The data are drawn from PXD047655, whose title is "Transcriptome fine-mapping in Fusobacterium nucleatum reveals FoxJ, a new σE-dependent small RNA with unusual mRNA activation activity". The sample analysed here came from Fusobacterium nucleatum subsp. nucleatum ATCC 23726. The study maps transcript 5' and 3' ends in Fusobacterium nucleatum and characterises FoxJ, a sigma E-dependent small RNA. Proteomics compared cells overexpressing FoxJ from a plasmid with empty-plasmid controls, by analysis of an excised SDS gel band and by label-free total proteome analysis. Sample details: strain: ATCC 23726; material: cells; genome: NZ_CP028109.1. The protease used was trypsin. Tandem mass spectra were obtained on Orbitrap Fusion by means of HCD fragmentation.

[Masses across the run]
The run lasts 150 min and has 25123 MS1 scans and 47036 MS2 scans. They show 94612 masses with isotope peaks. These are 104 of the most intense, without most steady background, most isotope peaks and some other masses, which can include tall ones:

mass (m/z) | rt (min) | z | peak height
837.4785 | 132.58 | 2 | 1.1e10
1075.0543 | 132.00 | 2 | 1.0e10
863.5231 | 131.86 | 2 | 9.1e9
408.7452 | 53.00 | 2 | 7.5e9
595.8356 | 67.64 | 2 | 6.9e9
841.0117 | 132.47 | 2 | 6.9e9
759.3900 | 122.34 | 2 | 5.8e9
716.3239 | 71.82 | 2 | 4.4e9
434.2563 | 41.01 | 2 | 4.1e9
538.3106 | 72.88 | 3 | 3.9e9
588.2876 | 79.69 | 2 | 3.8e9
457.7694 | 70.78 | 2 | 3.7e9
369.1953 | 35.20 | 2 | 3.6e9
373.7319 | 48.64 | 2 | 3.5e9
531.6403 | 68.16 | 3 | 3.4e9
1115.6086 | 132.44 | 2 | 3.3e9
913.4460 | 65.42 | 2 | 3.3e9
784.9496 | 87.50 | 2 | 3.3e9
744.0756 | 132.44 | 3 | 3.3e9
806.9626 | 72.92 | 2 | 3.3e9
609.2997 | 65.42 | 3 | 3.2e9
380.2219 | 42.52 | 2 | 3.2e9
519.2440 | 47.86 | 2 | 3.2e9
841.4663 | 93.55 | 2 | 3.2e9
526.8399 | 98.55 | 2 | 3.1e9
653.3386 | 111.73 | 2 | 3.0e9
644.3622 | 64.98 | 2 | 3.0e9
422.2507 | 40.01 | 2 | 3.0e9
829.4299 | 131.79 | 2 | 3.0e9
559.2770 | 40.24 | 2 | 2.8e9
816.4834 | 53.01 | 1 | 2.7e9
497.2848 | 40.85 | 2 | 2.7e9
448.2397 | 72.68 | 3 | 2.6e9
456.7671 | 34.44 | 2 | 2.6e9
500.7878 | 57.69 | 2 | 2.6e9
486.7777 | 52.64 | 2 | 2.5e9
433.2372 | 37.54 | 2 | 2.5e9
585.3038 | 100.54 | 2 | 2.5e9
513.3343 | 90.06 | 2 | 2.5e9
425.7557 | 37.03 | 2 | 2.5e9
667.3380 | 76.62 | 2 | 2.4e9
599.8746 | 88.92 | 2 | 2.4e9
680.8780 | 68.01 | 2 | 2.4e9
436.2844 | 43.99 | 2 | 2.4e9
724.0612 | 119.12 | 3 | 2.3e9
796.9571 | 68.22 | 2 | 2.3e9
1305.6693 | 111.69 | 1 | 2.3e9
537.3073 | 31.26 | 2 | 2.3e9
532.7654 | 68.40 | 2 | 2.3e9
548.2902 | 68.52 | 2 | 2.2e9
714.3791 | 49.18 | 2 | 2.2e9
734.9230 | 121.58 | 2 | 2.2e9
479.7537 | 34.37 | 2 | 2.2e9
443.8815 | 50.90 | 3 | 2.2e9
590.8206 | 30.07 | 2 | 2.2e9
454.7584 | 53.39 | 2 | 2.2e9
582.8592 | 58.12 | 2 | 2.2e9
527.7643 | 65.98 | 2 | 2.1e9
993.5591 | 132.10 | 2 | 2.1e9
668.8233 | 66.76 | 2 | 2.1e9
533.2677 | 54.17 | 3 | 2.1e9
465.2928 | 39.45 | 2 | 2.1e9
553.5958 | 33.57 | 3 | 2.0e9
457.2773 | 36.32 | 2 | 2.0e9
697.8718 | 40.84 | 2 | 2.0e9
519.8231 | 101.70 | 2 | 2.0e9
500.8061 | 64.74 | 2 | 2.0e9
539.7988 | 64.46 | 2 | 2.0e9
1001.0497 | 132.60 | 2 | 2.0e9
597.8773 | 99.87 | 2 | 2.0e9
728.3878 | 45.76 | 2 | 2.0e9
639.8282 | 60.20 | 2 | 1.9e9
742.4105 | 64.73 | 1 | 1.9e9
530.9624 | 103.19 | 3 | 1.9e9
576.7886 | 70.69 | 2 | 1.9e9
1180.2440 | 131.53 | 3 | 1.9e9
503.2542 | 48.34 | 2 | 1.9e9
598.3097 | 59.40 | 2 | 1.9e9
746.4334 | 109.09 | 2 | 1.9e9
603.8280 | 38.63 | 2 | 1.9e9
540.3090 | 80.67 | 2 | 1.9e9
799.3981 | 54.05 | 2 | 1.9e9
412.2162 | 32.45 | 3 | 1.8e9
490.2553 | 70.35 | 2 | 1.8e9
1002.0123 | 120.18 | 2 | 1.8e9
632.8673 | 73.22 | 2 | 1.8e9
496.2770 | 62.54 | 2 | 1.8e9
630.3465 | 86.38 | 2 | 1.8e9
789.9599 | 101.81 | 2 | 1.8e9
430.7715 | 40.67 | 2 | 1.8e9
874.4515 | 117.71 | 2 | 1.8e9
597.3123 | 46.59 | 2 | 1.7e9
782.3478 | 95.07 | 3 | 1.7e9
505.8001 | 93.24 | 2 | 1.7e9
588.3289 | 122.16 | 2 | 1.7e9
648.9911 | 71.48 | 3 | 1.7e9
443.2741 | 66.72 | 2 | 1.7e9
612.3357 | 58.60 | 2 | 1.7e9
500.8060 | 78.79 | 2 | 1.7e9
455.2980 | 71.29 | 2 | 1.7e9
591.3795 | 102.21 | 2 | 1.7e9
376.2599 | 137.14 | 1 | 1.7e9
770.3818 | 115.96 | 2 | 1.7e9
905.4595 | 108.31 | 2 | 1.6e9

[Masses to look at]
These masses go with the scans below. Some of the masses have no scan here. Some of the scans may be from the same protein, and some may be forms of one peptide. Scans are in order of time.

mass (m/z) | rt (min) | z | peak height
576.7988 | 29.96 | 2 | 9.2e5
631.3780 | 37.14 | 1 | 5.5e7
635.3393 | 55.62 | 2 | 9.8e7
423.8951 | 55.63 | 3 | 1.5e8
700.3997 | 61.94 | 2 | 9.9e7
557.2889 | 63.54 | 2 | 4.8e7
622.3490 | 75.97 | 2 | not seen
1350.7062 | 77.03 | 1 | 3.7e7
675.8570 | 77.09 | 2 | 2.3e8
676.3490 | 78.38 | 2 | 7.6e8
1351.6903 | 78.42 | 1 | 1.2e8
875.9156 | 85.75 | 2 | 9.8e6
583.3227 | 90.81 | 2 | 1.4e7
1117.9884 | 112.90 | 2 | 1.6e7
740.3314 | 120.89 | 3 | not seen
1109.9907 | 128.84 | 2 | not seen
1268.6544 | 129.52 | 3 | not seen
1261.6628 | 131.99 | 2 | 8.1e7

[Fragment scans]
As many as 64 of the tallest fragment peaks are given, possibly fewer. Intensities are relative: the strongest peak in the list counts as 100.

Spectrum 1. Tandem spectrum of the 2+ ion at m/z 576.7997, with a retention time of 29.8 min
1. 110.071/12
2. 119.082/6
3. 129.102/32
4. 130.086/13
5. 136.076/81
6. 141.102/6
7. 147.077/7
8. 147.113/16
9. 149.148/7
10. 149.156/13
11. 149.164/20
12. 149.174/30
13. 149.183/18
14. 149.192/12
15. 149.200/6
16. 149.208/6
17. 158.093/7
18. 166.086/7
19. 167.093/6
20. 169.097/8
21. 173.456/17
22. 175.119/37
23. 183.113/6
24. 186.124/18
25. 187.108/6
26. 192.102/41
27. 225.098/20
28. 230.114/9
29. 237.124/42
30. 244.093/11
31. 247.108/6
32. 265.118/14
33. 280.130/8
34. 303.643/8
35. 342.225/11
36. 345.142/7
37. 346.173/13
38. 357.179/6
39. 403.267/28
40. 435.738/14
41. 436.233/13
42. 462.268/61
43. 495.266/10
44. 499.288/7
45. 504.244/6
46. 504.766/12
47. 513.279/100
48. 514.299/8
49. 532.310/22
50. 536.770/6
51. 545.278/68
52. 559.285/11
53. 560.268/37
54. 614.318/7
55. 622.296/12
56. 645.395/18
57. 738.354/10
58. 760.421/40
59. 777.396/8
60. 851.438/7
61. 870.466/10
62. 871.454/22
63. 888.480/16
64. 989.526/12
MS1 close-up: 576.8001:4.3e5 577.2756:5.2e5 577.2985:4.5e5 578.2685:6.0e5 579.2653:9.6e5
Suggested sequence: YTQDIEK[+57.0215]AK [0.70]
From: ABC transporter, substrate-binding protein, family 5 (oppA3, D5RBV3), if the peptide is right
Labelled peaks: y1-H2O 129.102; y1-NH3 130.086; immonium Y 136.076; y1 147.113; a2 237.124; b2-H2O 247.108; b2 265.118; internal-TQD 345.142; internal-QDI 357.179; y3 403.267; y7-H2O^2+ 435.738; y7-NH3^2+ 436.233; y8^2+ 495.266; internal-IEK[+57.0215]A 499.288; y4-H2O 514.299; y4 532.310; y5 645.395; y6 760.421; y7-H2O 870.466; y7-NH3 871.454; y7 888.480; y8 989.526

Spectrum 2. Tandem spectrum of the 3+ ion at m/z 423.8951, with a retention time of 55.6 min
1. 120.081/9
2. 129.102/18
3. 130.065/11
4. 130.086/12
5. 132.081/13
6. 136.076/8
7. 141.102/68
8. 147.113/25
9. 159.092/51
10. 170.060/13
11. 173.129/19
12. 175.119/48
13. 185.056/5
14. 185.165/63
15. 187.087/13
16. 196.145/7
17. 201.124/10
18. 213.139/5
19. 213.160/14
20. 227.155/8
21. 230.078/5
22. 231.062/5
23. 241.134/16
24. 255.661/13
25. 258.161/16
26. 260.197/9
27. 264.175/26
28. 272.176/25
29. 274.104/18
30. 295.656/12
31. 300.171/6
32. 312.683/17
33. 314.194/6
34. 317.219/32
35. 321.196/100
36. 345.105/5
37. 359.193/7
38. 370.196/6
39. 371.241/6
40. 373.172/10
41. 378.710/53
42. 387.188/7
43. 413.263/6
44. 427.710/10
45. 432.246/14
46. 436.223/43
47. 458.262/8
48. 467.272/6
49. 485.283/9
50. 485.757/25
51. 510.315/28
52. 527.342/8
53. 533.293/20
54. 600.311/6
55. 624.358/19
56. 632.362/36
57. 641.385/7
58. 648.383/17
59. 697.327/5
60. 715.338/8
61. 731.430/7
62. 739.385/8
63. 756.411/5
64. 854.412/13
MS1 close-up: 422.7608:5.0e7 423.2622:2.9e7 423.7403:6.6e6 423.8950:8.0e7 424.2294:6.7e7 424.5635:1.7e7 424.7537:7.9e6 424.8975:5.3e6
Suggested sequence: IWVN[+0.9840]DNPVRR [0.99]
From: ABC transporter, substrate-binding protein, family 5 (oppA3, D5RBV3)
Labelled peaks: immonium W 159.092; y1 175.119; internal-DN 230.078; internal-N[+0.9840]D 231.062; y4-NH3^2+ 255.661; y4^2+ 264.175; a2 272.176; b2 300.171; y5-NH3^2+ 312.683; y2-NH3 314.194; y5^2+ 321.196; internal-N[+0.9840]DN 345.105; y6-NH3^2+ 370.196; a3 371.241; y6^2+ 378.710; y3-NH3 413.263; y7-NH3^2+ 427.710; y7^2+ 436.223; internal-NPVR 467.272; y8^2+ 485.757; y4-NH3 510.315; y4 527.342; y5-NH3 624.358; y5 641.385; y6-NH3 739.385; y6 756.411; y7-NH3 854.412

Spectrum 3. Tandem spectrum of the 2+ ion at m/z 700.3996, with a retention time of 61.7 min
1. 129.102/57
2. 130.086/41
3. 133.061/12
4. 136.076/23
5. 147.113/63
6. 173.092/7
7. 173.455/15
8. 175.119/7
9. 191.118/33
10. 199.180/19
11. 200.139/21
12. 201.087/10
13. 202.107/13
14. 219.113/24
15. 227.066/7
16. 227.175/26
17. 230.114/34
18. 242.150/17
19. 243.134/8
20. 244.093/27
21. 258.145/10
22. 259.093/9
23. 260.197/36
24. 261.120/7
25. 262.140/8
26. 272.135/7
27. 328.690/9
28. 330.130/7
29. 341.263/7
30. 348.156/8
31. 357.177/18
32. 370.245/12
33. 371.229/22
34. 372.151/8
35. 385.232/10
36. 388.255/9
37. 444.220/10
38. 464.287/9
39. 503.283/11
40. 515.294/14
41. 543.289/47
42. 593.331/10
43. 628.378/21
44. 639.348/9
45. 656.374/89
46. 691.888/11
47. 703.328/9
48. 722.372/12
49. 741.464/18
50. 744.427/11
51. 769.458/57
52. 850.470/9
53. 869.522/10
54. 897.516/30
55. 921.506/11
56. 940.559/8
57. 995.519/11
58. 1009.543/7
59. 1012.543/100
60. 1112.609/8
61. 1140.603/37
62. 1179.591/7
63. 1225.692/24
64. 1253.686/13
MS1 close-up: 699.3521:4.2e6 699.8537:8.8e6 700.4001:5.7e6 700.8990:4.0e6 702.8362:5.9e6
Suggested sequence: RDTAVILQDQLK [0.99]
From: ABC transporter, substrate-binding protein, family 5 (oppA3, D5RBV3)
Labelled peaks: y1-H2O 129.102; y1-NH3 130.086; y1 147.113; internal-TA 173.092; internal-IL-CO 199.180; internal-IL 227.175; internal-LQ 242.150; internal-QD 244.093; y2 260.197; b2 272.135; b6^2+ 328.690; internal-LQD 357.177; y3-H2O 370.245; y3-NH3 371.229; internal-QDQ 372.151; b7^2+ 385.232; y3 388.255; b4 444.220; y4 503.283; a5 515.294; b5 543.289; a6 628.378; b6-NH3 639.348; b6 656.374; p-NH3^2+ 691.888; a7 741.464; y6 744.427; b7 769.458; a8 869.522; b8 897.516; b9-NH3 995.519; b9 1012.543; a10 1112.609; b10 1140.603; a11 1225.692; b11 1253.686
Probably mixed in: FAEEAKEEGFLK/2 at m/z 699.35, with b2 219.113; b3 348.156; y4 464.287; y5 593.331; y6 722.372; y7 850.470; y8 921.506; y10 1179.591

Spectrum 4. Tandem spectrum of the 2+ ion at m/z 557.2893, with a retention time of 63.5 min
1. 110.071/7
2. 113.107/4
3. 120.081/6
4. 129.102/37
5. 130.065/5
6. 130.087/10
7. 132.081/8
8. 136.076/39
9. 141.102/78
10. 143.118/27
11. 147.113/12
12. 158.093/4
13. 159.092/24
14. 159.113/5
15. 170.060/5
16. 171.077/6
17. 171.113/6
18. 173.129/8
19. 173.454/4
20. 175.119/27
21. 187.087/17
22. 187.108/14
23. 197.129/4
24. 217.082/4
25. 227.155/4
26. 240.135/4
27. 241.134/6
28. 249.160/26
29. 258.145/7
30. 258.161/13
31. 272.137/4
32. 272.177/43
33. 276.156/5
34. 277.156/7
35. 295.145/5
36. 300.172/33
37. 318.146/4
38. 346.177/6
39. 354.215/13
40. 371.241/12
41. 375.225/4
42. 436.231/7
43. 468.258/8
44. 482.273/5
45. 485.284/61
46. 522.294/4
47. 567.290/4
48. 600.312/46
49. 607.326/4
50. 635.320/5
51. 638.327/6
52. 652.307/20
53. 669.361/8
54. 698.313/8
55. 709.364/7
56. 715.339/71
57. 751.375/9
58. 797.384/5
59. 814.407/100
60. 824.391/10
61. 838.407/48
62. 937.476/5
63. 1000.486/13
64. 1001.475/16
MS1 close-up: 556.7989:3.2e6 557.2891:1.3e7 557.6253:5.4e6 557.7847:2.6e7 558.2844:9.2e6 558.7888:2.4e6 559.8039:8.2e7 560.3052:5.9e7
Against scan 2, the neutral mass is about 156.10 Da lighter. The peaks in common include scan 2's b2 and y1. Moved by the same mass: that scan's y4 to 371.241 (y3 here), y5 to 485.284 (y4 here), y6 to 600.312 (y5 here).
Suggested sequence: IWVN[+0.9840]DNPVR [0.99]
From: ABC transporter, substrate-binding protein, family 5 (oppA3, D5RBV3)
Labelled peaks: y1-NH3 158.093; immonium W 159.092; y1 175.119; internal-PV 197.129; a2 272.177; b2 300.172; y3-NH3 354.215; y3 371.241; y4-NH3 468.258; y4 485.284; y5 600.312; y6-NH3 698.313; y6 715.339; y7-NH3 797.384; y7 814.407; y8 1000.486

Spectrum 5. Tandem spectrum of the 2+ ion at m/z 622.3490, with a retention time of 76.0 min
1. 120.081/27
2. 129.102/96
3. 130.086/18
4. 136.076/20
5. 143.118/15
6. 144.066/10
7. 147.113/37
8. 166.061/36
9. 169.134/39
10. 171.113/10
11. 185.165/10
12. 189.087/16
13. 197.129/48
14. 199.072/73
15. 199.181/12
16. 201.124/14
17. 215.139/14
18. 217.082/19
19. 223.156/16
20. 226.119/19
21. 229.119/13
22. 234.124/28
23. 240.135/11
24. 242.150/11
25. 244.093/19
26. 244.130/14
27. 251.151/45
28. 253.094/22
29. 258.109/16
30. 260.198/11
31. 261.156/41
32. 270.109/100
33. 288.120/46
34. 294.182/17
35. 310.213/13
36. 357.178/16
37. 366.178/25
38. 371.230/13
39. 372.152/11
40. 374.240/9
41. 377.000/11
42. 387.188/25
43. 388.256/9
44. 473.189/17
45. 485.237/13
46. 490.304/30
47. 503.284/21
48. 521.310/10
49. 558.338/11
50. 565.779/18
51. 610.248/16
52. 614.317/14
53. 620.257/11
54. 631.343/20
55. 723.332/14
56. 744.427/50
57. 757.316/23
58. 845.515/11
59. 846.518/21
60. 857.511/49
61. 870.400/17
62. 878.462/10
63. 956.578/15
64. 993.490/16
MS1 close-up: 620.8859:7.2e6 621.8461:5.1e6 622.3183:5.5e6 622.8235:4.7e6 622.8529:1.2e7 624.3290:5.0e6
Relative to scan 3, this peptide measures about 156.10 Da lighter. The peaks in common include scan 3's y1, y2, y3, y4 and y6. Shifted by that mass: that scan's b4 to 288.120 (b3 here), b5 to 387.188 (b4 here).
Suggested sequence: DTAVILQDQLK [0.99]
From: ABC transporter, substrate-binding protein, family 5 (oppA3, D5RBV3)
Labelled peaks: y1-H2O 129.102; y1-NH3 130.086; y1 147.113; a2 189.087; b2-H2O 199.072; b2 217.082; y2 260.198; b3-H2O 270.109; b3 288.120; internal-LQD 357.178; y3-NH3 371.230; internal-QDQ 372.152; b4 387.188; y3 388.256; internal-LQDQ 485.237; y4 503.284; y5-NH3 614.317; y5 631.343; y6 744.427; y7 857.511; y8 956.578
Probably mixed in: IHDLEDFINK/2 at m/z 622.32, with b2 251.151; y2 261.156; b3 366.178; y3 374.240; y4 521.310; b6 723.332; b7 870.400; y7 878.462; y8 993.490

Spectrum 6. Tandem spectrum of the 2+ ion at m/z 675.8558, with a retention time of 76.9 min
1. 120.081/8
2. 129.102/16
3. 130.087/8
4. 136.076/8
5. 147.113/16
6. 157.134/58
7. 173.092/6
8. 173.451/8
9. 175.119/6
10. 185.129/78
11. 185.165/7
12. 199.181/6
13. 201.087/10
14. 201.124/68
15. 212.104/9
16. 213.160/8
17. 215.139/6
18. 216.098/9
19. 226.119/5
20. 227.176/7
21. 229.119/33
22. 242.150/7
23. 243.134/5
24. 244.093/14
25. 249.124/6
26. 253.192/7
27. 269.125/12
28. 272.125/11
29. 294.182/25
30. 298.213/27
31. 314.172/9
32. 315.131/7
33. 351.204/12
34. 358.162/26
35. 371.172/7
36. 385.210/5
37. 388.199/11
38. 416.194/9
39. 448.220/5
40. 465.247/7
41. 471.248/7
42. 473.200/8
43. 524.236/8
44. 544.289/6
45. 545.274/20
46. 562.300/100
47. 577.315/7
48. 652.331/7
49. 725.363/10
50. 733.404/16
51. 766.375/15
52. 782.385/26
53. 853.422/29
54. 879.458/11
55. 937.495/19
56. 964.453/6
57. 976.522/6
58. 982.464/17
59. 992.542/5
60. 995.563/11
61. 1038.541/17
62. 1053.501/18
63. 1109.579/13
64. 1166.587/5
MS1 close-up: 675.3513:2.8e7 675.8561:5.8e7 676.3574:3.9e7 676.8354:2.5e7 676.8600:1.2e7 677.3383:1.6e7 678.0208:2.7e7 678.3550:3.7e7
Suggested sequence: ALLAEAGYPNGFK [0.99]
From: ABC transporter, substrate-binding protein, family 5 (oppA3, D5RBV3)
Labelled peaks: immonium F 120.081; y1-H2O 129.102; y1-NH3 130.087; immonium Y 136.076; y1 147.113; a2 157.134; internal-AE-CO 173.092; b2 185.129; internal-LL-CO 199.181; internal-AE 201.087; internal-PN 212.104; internal-LL 227.176; internal-PNG 269.125; internal-AEA 272.125; y2 294.182; b3 298.213; internal-LAE 314.172; y3 351.204; internal-LAEA 385.210; internal-PNGF 416.194; y4-NH3 448.220; y4 465.247; y5-NH3 545.274; y5 562.300; y6 725.363; y7 782.385; y8 853.422; y9-H2O 964.453; y9 982.464; y10 1053.501; y11 1166.587
Probably mixed in: NEATGFGVAVTMR/2 at m/z 676.84, with y1 175.119; b2 244.093; b3 315.131; b5 473.200; y5 577.315; y7 733.404; y9 937.495; y10 1038.541; y11 1109.579

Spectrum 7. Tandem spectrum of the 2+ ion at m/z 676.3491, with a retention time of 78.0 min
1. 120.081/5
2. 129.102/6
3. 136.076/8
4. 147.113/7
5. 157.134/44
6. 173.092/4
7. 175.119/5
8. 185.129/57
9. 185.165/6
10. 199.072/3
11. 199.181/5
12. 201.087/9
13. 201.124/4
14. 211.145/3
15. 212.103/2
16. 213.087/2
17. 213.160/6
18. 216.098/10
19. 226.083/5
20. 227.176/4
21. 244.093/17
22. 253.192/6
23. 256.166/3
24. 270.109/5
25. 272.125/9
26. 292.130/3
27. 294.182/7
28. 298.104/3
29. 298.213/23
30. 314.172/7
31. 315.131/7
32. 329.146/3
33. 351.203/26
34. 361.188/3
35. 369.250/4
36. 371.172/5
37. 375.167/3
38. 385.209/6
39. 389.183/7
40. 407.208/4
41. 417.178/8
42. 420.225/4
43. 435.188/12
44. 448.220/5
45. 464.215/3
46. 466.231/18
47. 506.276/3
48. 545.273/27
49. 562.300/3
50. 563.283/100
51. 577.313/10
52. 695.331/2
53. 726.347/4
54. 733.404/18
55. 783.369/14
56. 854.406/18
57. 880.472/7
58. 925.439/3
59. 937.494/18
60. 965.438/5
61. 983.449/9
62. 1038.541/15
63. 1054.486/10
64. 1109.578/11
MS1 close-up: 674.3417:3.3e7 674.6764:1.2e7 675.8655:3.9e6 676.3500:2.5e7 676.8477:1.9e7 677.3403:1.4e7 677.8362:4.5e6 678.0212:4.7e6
Against scan 6, the neutral mass is about 0.99 Da heavier. Shared peaks include that scan's b2, b3, y1, y2 and y3. Shifted by that mass: that scan's y4 to 466.231, y5 to 563.283, y6 to 726.347, y7 to 783.369, y8 to 854.406.
Suggested sequence: ALLAEAGYPN[+0.9840]GFK [0.99]
From: ABC transporter, substrate-binding protein, family 5 (oppA3, D5RBV3)
Labelled peaks: immonium F 120.081; y1-H2O 129.102; immonium Y 136.076; y1 147.113; a2 157.134; internal-AE-CO 173.092; b2 185.129; internal-LL-CO 199.181; internal-AE 201.087; internal-PN[+0.9840] 213.087; internal-LL 227.176; internal-PN[+0.9840]G 270.109; internal-AEA 272.125; internal-AGY 292.130; y2 294.182; b3 298.213; internal-LAE 314.172; internal-AEAG 329.146; y3 351.203; b4 369.250; internal-LAEA 385.209; internal-AGYP 389.183; internal-PN[+0.9840]GF 417.178; y4-H2O 448.220; y4 466.231; y5 563.283; y6 726.347; y7 783.369; y8 854.406; y9-H2O 965.438; y9 983.449; y10 1054.486

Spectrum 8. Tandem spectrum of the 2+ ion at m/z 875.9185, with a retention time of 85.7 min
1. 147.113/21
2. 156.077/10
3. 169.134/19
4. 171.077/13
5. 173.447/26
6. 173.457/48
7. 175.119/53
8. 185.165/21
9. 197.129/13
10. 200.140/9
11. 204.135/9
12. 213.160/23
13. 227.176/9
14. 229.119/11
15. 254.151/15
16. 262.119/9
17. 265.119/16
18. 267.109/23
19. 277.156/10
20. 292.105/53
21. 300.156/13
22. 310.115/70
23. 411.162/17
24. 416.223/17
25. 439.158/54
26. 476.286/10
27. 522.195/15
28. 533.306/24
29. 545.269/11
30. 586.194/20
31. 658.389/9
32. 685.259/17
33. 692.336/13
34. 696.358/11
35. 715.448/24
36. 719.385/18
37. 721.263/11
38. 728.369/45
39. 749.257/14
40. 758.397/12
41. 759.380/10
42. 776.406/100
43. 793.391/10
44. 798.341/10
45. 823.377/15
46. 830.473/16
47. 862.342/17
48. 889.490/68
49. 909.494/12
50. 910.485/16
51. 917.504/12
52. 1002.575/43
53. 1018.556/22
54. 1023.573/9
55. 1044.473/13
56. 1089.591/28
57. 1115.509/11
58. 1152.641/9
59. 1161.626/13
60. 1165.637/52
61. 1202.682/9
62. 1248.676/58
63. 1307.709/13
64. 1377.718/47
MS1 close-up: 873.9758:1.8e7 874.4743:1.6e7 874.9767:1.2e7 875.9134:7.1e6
Suggested sequence: GDHEM[+15.9949]YLLGWGTVTR [0.99]
From: ABC transporter, substrate-binding protein, family 5 (oppA3, D5RBV3)
Labelled peaks: y1 175.119; internal-LL 227.176; internal-HE 267.109; internal-YL 277.156; b3-H2O 292.105; b3 310.115; a4 411.162; b4 439.158; y4 476.286; b5-CH4SO 522.195; y5 533.306; b5 586.194; b6-CH4SO 685.259; y6 719.385; a6 721.263; b6 749.257; y7-H2O 758.397; y7-NH3 759.380; y7 776.406; b7-CH4SO 798.341; b7 862.342; y8 889.490; y9 1002.575; y10 1165.637; y11-CH4SO 1248.676; y12-CH4SO 1377.718

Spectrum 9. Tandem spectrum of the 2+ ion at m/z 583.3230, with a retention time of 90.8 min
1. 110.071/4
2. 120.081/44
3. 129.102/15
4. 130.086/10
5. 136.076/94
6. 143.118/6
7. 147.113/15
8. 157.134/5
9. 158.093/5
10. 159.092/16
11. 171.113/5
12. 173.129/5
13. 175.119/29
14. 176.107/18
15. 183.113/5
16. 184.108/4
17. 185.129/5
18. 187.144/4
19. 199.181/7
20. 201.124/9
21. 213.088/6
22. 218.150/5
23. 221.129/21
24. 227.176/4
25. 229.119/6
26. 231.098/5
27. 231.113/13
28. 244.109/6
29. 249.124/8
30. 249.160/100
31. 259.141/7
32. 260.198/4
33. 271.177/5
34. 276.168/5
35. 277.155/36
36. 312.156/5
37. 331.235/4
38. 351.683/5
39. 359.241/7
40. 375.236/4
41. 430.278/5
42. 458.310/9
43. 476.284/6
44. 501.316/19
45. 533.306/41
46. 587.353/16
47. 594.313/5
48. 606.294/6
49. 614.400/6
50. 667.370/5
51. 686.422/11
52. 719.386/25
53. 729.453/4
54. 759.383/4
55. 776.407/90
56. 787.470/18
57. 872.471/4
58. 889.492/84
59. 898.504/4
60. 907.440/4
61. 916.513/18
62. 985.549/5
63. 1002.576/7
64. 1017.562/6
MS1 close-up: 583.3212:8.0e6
Against scan 8, this peptide measures about 585.19 Da lighter. Recurring here: scan 8's y1, y4, y5, y6, y7, y8 and y9. Moved by the same mass: that scan's b7 to 277.155 (b2 here).
Suggested sequence: YLLGWGTVTR [0.99]
From: ABC transporter, substrate-binding protein, family 5 (oppA3, D5RBV3)
Labelled peaks: immonium Y 136.076; internal-LG-CO 143.118; y1-NH3 158.093; immonium W 159.092; internal-LG 171.113; internal-TV-CO 173.129; y1 175.119; internal-TV-H2O 183.113; internal-LL-CO 199.181; internal-TV 201.124; internal-LL 227.176; internal-GW 244.109; a2 249.160; y2 276.168; b2 277.155; y6-NH3^2+ 351.683; y3 375.236; y4 476.284; y5 533.306; y6 719.386; y7-NH3 759.383; y7 776.407; b8-H2O 872.471; y8 889.492; y9-NH3 985.549; y9 1002.576

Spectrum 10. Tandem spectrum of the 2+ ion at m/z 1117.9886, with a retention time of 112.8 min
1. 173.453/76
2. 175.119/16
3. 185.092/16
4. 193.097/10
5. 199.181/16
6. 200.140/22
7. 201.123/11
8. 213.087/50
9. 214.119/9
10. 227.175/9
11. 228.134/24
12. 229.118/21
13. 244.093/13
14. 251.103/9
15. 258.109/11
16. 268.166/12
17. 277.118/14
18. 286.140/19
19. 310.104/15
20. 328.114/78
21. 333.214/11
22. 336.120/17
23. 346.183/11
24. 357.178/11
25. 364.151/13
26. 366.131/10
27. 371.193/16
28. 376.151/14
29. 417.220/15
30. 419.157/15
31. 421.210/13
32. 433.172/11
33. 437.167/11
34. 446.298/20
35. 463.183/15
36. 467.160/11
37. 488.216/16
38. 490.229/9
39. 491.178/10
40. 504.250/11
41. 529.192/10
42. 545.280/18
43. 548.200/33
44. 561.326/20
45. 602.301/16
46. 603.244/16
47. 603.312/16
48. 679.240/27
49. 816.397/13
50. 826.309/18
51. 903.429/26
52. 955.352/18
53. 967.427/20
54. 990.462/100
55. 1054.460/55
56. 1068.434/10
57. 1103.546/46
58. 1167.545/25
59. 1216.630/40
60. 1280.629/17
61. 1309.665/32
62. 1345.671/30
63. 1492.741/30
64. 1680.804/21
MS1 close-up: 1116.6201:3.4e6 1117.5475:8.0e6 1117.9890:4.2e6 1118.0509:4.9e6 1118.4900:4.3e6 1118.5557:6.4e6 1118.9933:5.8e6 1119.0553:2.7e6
Suggested sequence: DPDYGMFELISSSTM[+15.9949]GAAGNR [0.99]
From: ABC transporter, substrate-binding protein, family 5 (oppA3, D5RBV3)
Labelled peaks: y1 175.119; a2 185.092; b2 213.087; b3-H2O 310.104; b3 328.114; internal-DYG 336.120; y3 346.183; internal-PDY 376.151; y4 417.220; internal-PDYG 433.172; a4 463.183; internal-DYGM 467.160; b4 491.178; y6 545.280; b5 548.200; b6 679.240; y9-CH4SO 816.397; b7 826.309; y10-CH4SO 903.429; b8 955.352; y10 967.427; y11-CH4SO 990.462; y11 1054.460; b9 1068.434; y12-CH4SO 1103.546; y12 1167.545; y13-CH4SO 1216.630; y13 1280.629; y14-CH4SO 1345.671; y15-CH4SO 1492.741; y17-CH4SO 1680.804
Probably mixed in: IDGYTDFIGTEAYNLDLSVK/2 at m/z 1117.55, with b2 229.118; b3 286.140; y3 333.214; y4 446.298; y5 561.326; y12 1309.665

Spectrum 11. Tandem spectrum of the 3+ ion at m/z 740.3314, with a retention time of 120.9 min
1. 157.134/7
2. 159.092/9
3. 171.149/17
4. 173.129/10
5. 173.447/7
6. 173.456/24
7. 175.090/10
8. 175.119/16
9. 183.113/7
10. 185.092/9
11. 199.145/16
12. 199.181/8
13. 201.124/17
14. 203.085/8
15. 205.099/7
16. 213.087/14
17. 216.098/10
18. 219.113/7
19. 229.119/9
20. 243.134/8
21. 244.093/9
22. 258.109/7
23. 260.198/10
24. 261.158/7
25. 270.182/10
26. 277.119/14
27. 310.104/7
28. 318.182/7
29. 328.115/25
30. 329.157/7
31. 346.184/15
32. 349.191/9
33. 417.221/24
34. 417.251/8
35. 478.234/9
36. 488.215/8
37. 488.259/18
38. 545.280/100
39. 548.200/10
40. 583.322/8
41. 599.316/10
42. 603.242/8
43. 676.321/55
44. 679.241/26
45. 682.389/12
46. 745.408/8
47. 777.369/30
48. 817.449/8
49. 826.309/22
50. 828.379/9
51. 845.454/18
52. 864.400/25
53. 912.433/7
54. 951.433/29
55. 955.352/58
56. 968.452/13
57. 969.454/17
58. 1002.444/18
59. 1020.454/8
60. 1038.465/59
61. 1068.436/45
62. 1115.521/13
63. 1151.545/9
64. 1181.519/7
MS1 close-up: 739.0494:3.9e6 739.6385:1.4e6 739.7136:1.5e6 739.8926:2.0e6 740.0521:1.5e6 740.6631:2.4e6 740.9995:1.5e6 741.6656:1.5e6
Compared with scan 10, the neutral mass is about 15.99 Da lighter. Shared peaks include that scan's b6, b7, b8, b9, y1, y3, y4 and y6. Moved by the same mass: scan 10's y10 to 951.433, y11 to 1038.465, y12 to 1151.545.
Suggested sequence: DPDYGMFELISSSTMGAAGNR [0.99]
From: ABC transporter, substrate-binding protein, family 5 (oppA3, D5RBV3)
Labelled peaks: internal-IS-CO 173.129; y1 175.119; internal-IS-H2O 183.113; a2 185.092; internal-IS 201.124; b2 213.087; internal-EL 243.134; internal-FE 277.119; b3-H2O 310.104; b3 328.115; y3-NH3 329.157; y3 346.184; y4 417.221; y5 488.259; y6 545.280; b5 548.200; y7 676.321; b6 679.241; y8 777.369; b7 826.309; y9 864.400; y10 951.433; b8 955.352; y11-H2O 1020.454; y11 1038.465; b9 1068.436; y12 1151.545; b10 1181.519

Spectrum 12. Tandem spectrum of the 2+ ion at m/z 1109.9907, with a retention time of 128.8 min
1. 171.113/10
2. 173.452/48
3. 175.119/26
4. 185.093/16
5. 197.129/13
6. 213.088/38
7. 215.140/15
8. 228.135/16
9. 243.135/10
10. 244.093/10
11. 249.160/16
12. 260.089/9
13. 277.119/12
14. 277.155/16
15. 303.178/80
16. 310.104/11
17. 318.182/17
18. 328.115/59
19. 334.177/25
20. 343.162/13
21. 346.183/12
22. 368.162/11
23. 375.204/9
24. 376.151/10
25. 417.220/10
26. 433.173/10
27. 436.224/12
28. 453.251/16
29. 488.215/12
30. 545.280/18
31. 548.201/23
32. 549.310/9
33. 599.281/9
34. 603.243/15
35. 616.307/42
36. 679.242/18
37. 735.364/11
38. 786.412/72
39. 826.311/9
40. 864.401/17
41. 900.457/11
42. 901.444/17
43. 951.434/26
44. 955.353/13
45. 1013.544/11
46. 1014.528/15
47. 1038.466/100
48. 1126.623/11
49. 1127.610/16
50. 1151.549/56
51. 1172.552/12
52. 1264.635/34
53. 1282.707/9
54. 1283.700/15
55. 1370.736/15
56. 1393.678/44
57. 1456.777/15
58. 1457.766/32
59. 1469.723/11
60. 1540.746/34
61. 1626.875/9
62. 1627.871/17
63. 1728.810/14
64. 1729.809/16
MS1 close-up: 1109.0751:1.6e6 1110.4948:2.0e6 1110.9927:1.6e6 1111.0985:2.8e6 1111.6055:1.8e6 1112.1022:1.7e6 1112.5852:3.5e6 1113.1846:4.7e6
Same neutral mass as scan 11, at another charge, but 8 min later. The peaks in common include that scan's y1, y3, y4, y6, y9, y10, y11 and y12.
Suggested sequence: DPDYGMFELISSSTMGAAGNR [0.99]
From: ABC transporter, substrate-binding protein, family 5 (oppA3, D5RBV3)
Labelled peaks: y1 175.119; a2 185.093; b2 213.088; internal-EL-CO 215.140; internal-EL 243.135; internal-FE 277.119; b3-H2O 310.104; b3 328.115; y3 346.183; internal-PDY 376.151; y4 417.220; internal-PDYG 433.173; y6 545.280; b5 548.201; b6 679.242; b7 826.311; y9 864.401; y10 951.434; b8 955.353; y11 1038.466; y12 1151.549; y13 1264.635; y14 1393.678; y15 1540.746; y17 1728.810; y17 iso1 1729.809

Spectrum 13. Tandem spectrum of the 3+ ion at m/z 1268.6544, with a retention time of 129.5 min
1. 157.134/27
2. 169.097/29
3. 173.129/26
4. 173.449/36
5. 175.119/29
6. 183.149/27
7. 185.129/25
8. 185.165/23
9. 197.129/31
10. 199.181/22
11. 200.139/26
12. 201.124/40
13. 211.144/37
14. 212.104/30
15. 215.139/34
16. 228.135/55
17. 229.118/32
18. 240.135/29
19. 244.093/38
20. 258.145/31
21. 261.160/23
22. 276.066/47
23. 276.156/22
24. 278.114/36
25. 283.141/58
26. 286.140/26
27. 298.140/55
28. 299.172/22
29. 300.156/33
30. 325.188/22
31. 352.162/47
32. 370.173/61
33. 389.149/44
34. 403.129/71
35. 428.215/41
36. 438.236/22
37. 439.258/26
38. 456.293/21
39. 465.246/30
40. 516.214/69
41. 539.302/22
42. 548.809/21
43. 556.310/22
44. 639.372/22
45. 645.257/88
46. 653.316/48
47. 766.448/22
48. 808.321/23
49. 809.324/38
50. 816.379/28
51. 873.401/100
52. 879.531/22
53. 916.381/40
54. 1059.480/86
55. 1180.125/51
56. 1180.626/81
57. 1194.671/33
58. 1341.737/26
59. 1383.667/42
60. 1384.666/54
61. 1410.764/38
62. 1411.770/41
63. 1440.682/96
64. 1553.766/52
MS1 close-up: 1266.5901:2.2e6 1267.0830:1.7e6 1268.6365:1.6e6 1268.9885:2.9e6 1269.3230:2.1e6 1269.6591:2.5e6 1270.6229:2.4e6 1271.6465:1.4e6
Suggested sequence: AIDQKPIIDTVFLGAGEPANSIIGPNIWGYYDVEK [0.90]
From: ABC transporter, substrate-binding protein, family 5 (oppA3, D5RBV3)
Labelled peaks: a2 157.134; b2 185.129; y2-H2O 258.145; y2 276.156; internal-PAN 283.141; internal-EPA 298.140; internal-LGAG 299.172; b3 300.156; internal-PNI 325.188; internal-PANS 370.173; b4 428.215; internal-PIID 439.258; b10-H2O^2+ 539.302; b5 556.310; internal-PIIDTV 639.372; y5 653.316; b7 766.448; y6 816.379; y7 873.401; b8 879.531; y8 1059.480; b11 1194.671; b12 1341.737; y11 1383.667; y11 iso1 1384.666; y12 1440.682; y13 1553.766

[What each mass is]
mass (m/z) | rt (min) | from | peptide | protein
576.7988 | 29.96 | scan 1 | YTQDIEK[+57.0215]AK (uncertain) | oppA3, if the peptide is right
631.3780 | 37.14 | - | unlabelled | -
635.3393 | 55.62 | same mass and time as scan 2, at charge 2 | IWVN[+0.9840]DNPVRR | oppA3
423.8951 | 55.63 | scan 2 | IWVN[+0.9840]DNPVRR | oppA3
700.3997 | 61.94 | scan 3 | RDTAVILQDQLK | oppA3
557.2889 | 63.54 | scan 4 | IWVN[+0.9840]DNPVR | oppA3
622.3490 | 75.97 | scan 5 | DTAVILQDQLK | oppA3
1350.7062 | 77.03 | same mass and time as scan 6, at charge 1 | ALLAEAGYPNGFK | oppA3
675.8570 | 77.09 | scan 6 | ALLAEAGYPNGFK | oppA3
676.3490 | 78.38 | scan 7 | ALLAEAGYPN[+0.9840]GFK | oppA3
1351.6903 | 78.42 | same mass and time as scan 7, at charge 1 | ALLAEAGYPN[+0.9840]GFK | oppA3
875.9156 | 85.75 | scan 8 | GDHEM[+15.9949]YLLGWGTVTR | oppA3
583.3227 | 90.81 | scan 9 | YLLGWGTVTR | oppA3
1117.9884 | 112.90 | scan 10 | DPDYGMFELISSSTM[+15.9949]GAAGNR | oppA3
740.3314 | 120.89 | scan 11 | DPDYGMFELISSSTMGAAGNR | oppA3
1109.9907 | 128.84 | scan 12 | DPDYGMFELISSSTMGAAGNR | oppA3
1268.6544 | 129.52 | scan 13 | AIDQKPIIDTVFLGAGEPANSIIGPNIWGYYDVEK | oppA3
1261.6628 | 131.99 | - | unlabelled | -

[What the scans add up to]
- Scans 2, 3, 4, 5, 6, 7, 8, 9, 10, 11, 12 and 13: 9 peptides of ABC transporter, substrate-binding protein, family 5 (oppA3, D5RBV3). These scans cover residues 297-331, 341-353, 356-376 and 399-434 of its 511 residues. Scan 1 may belong here too.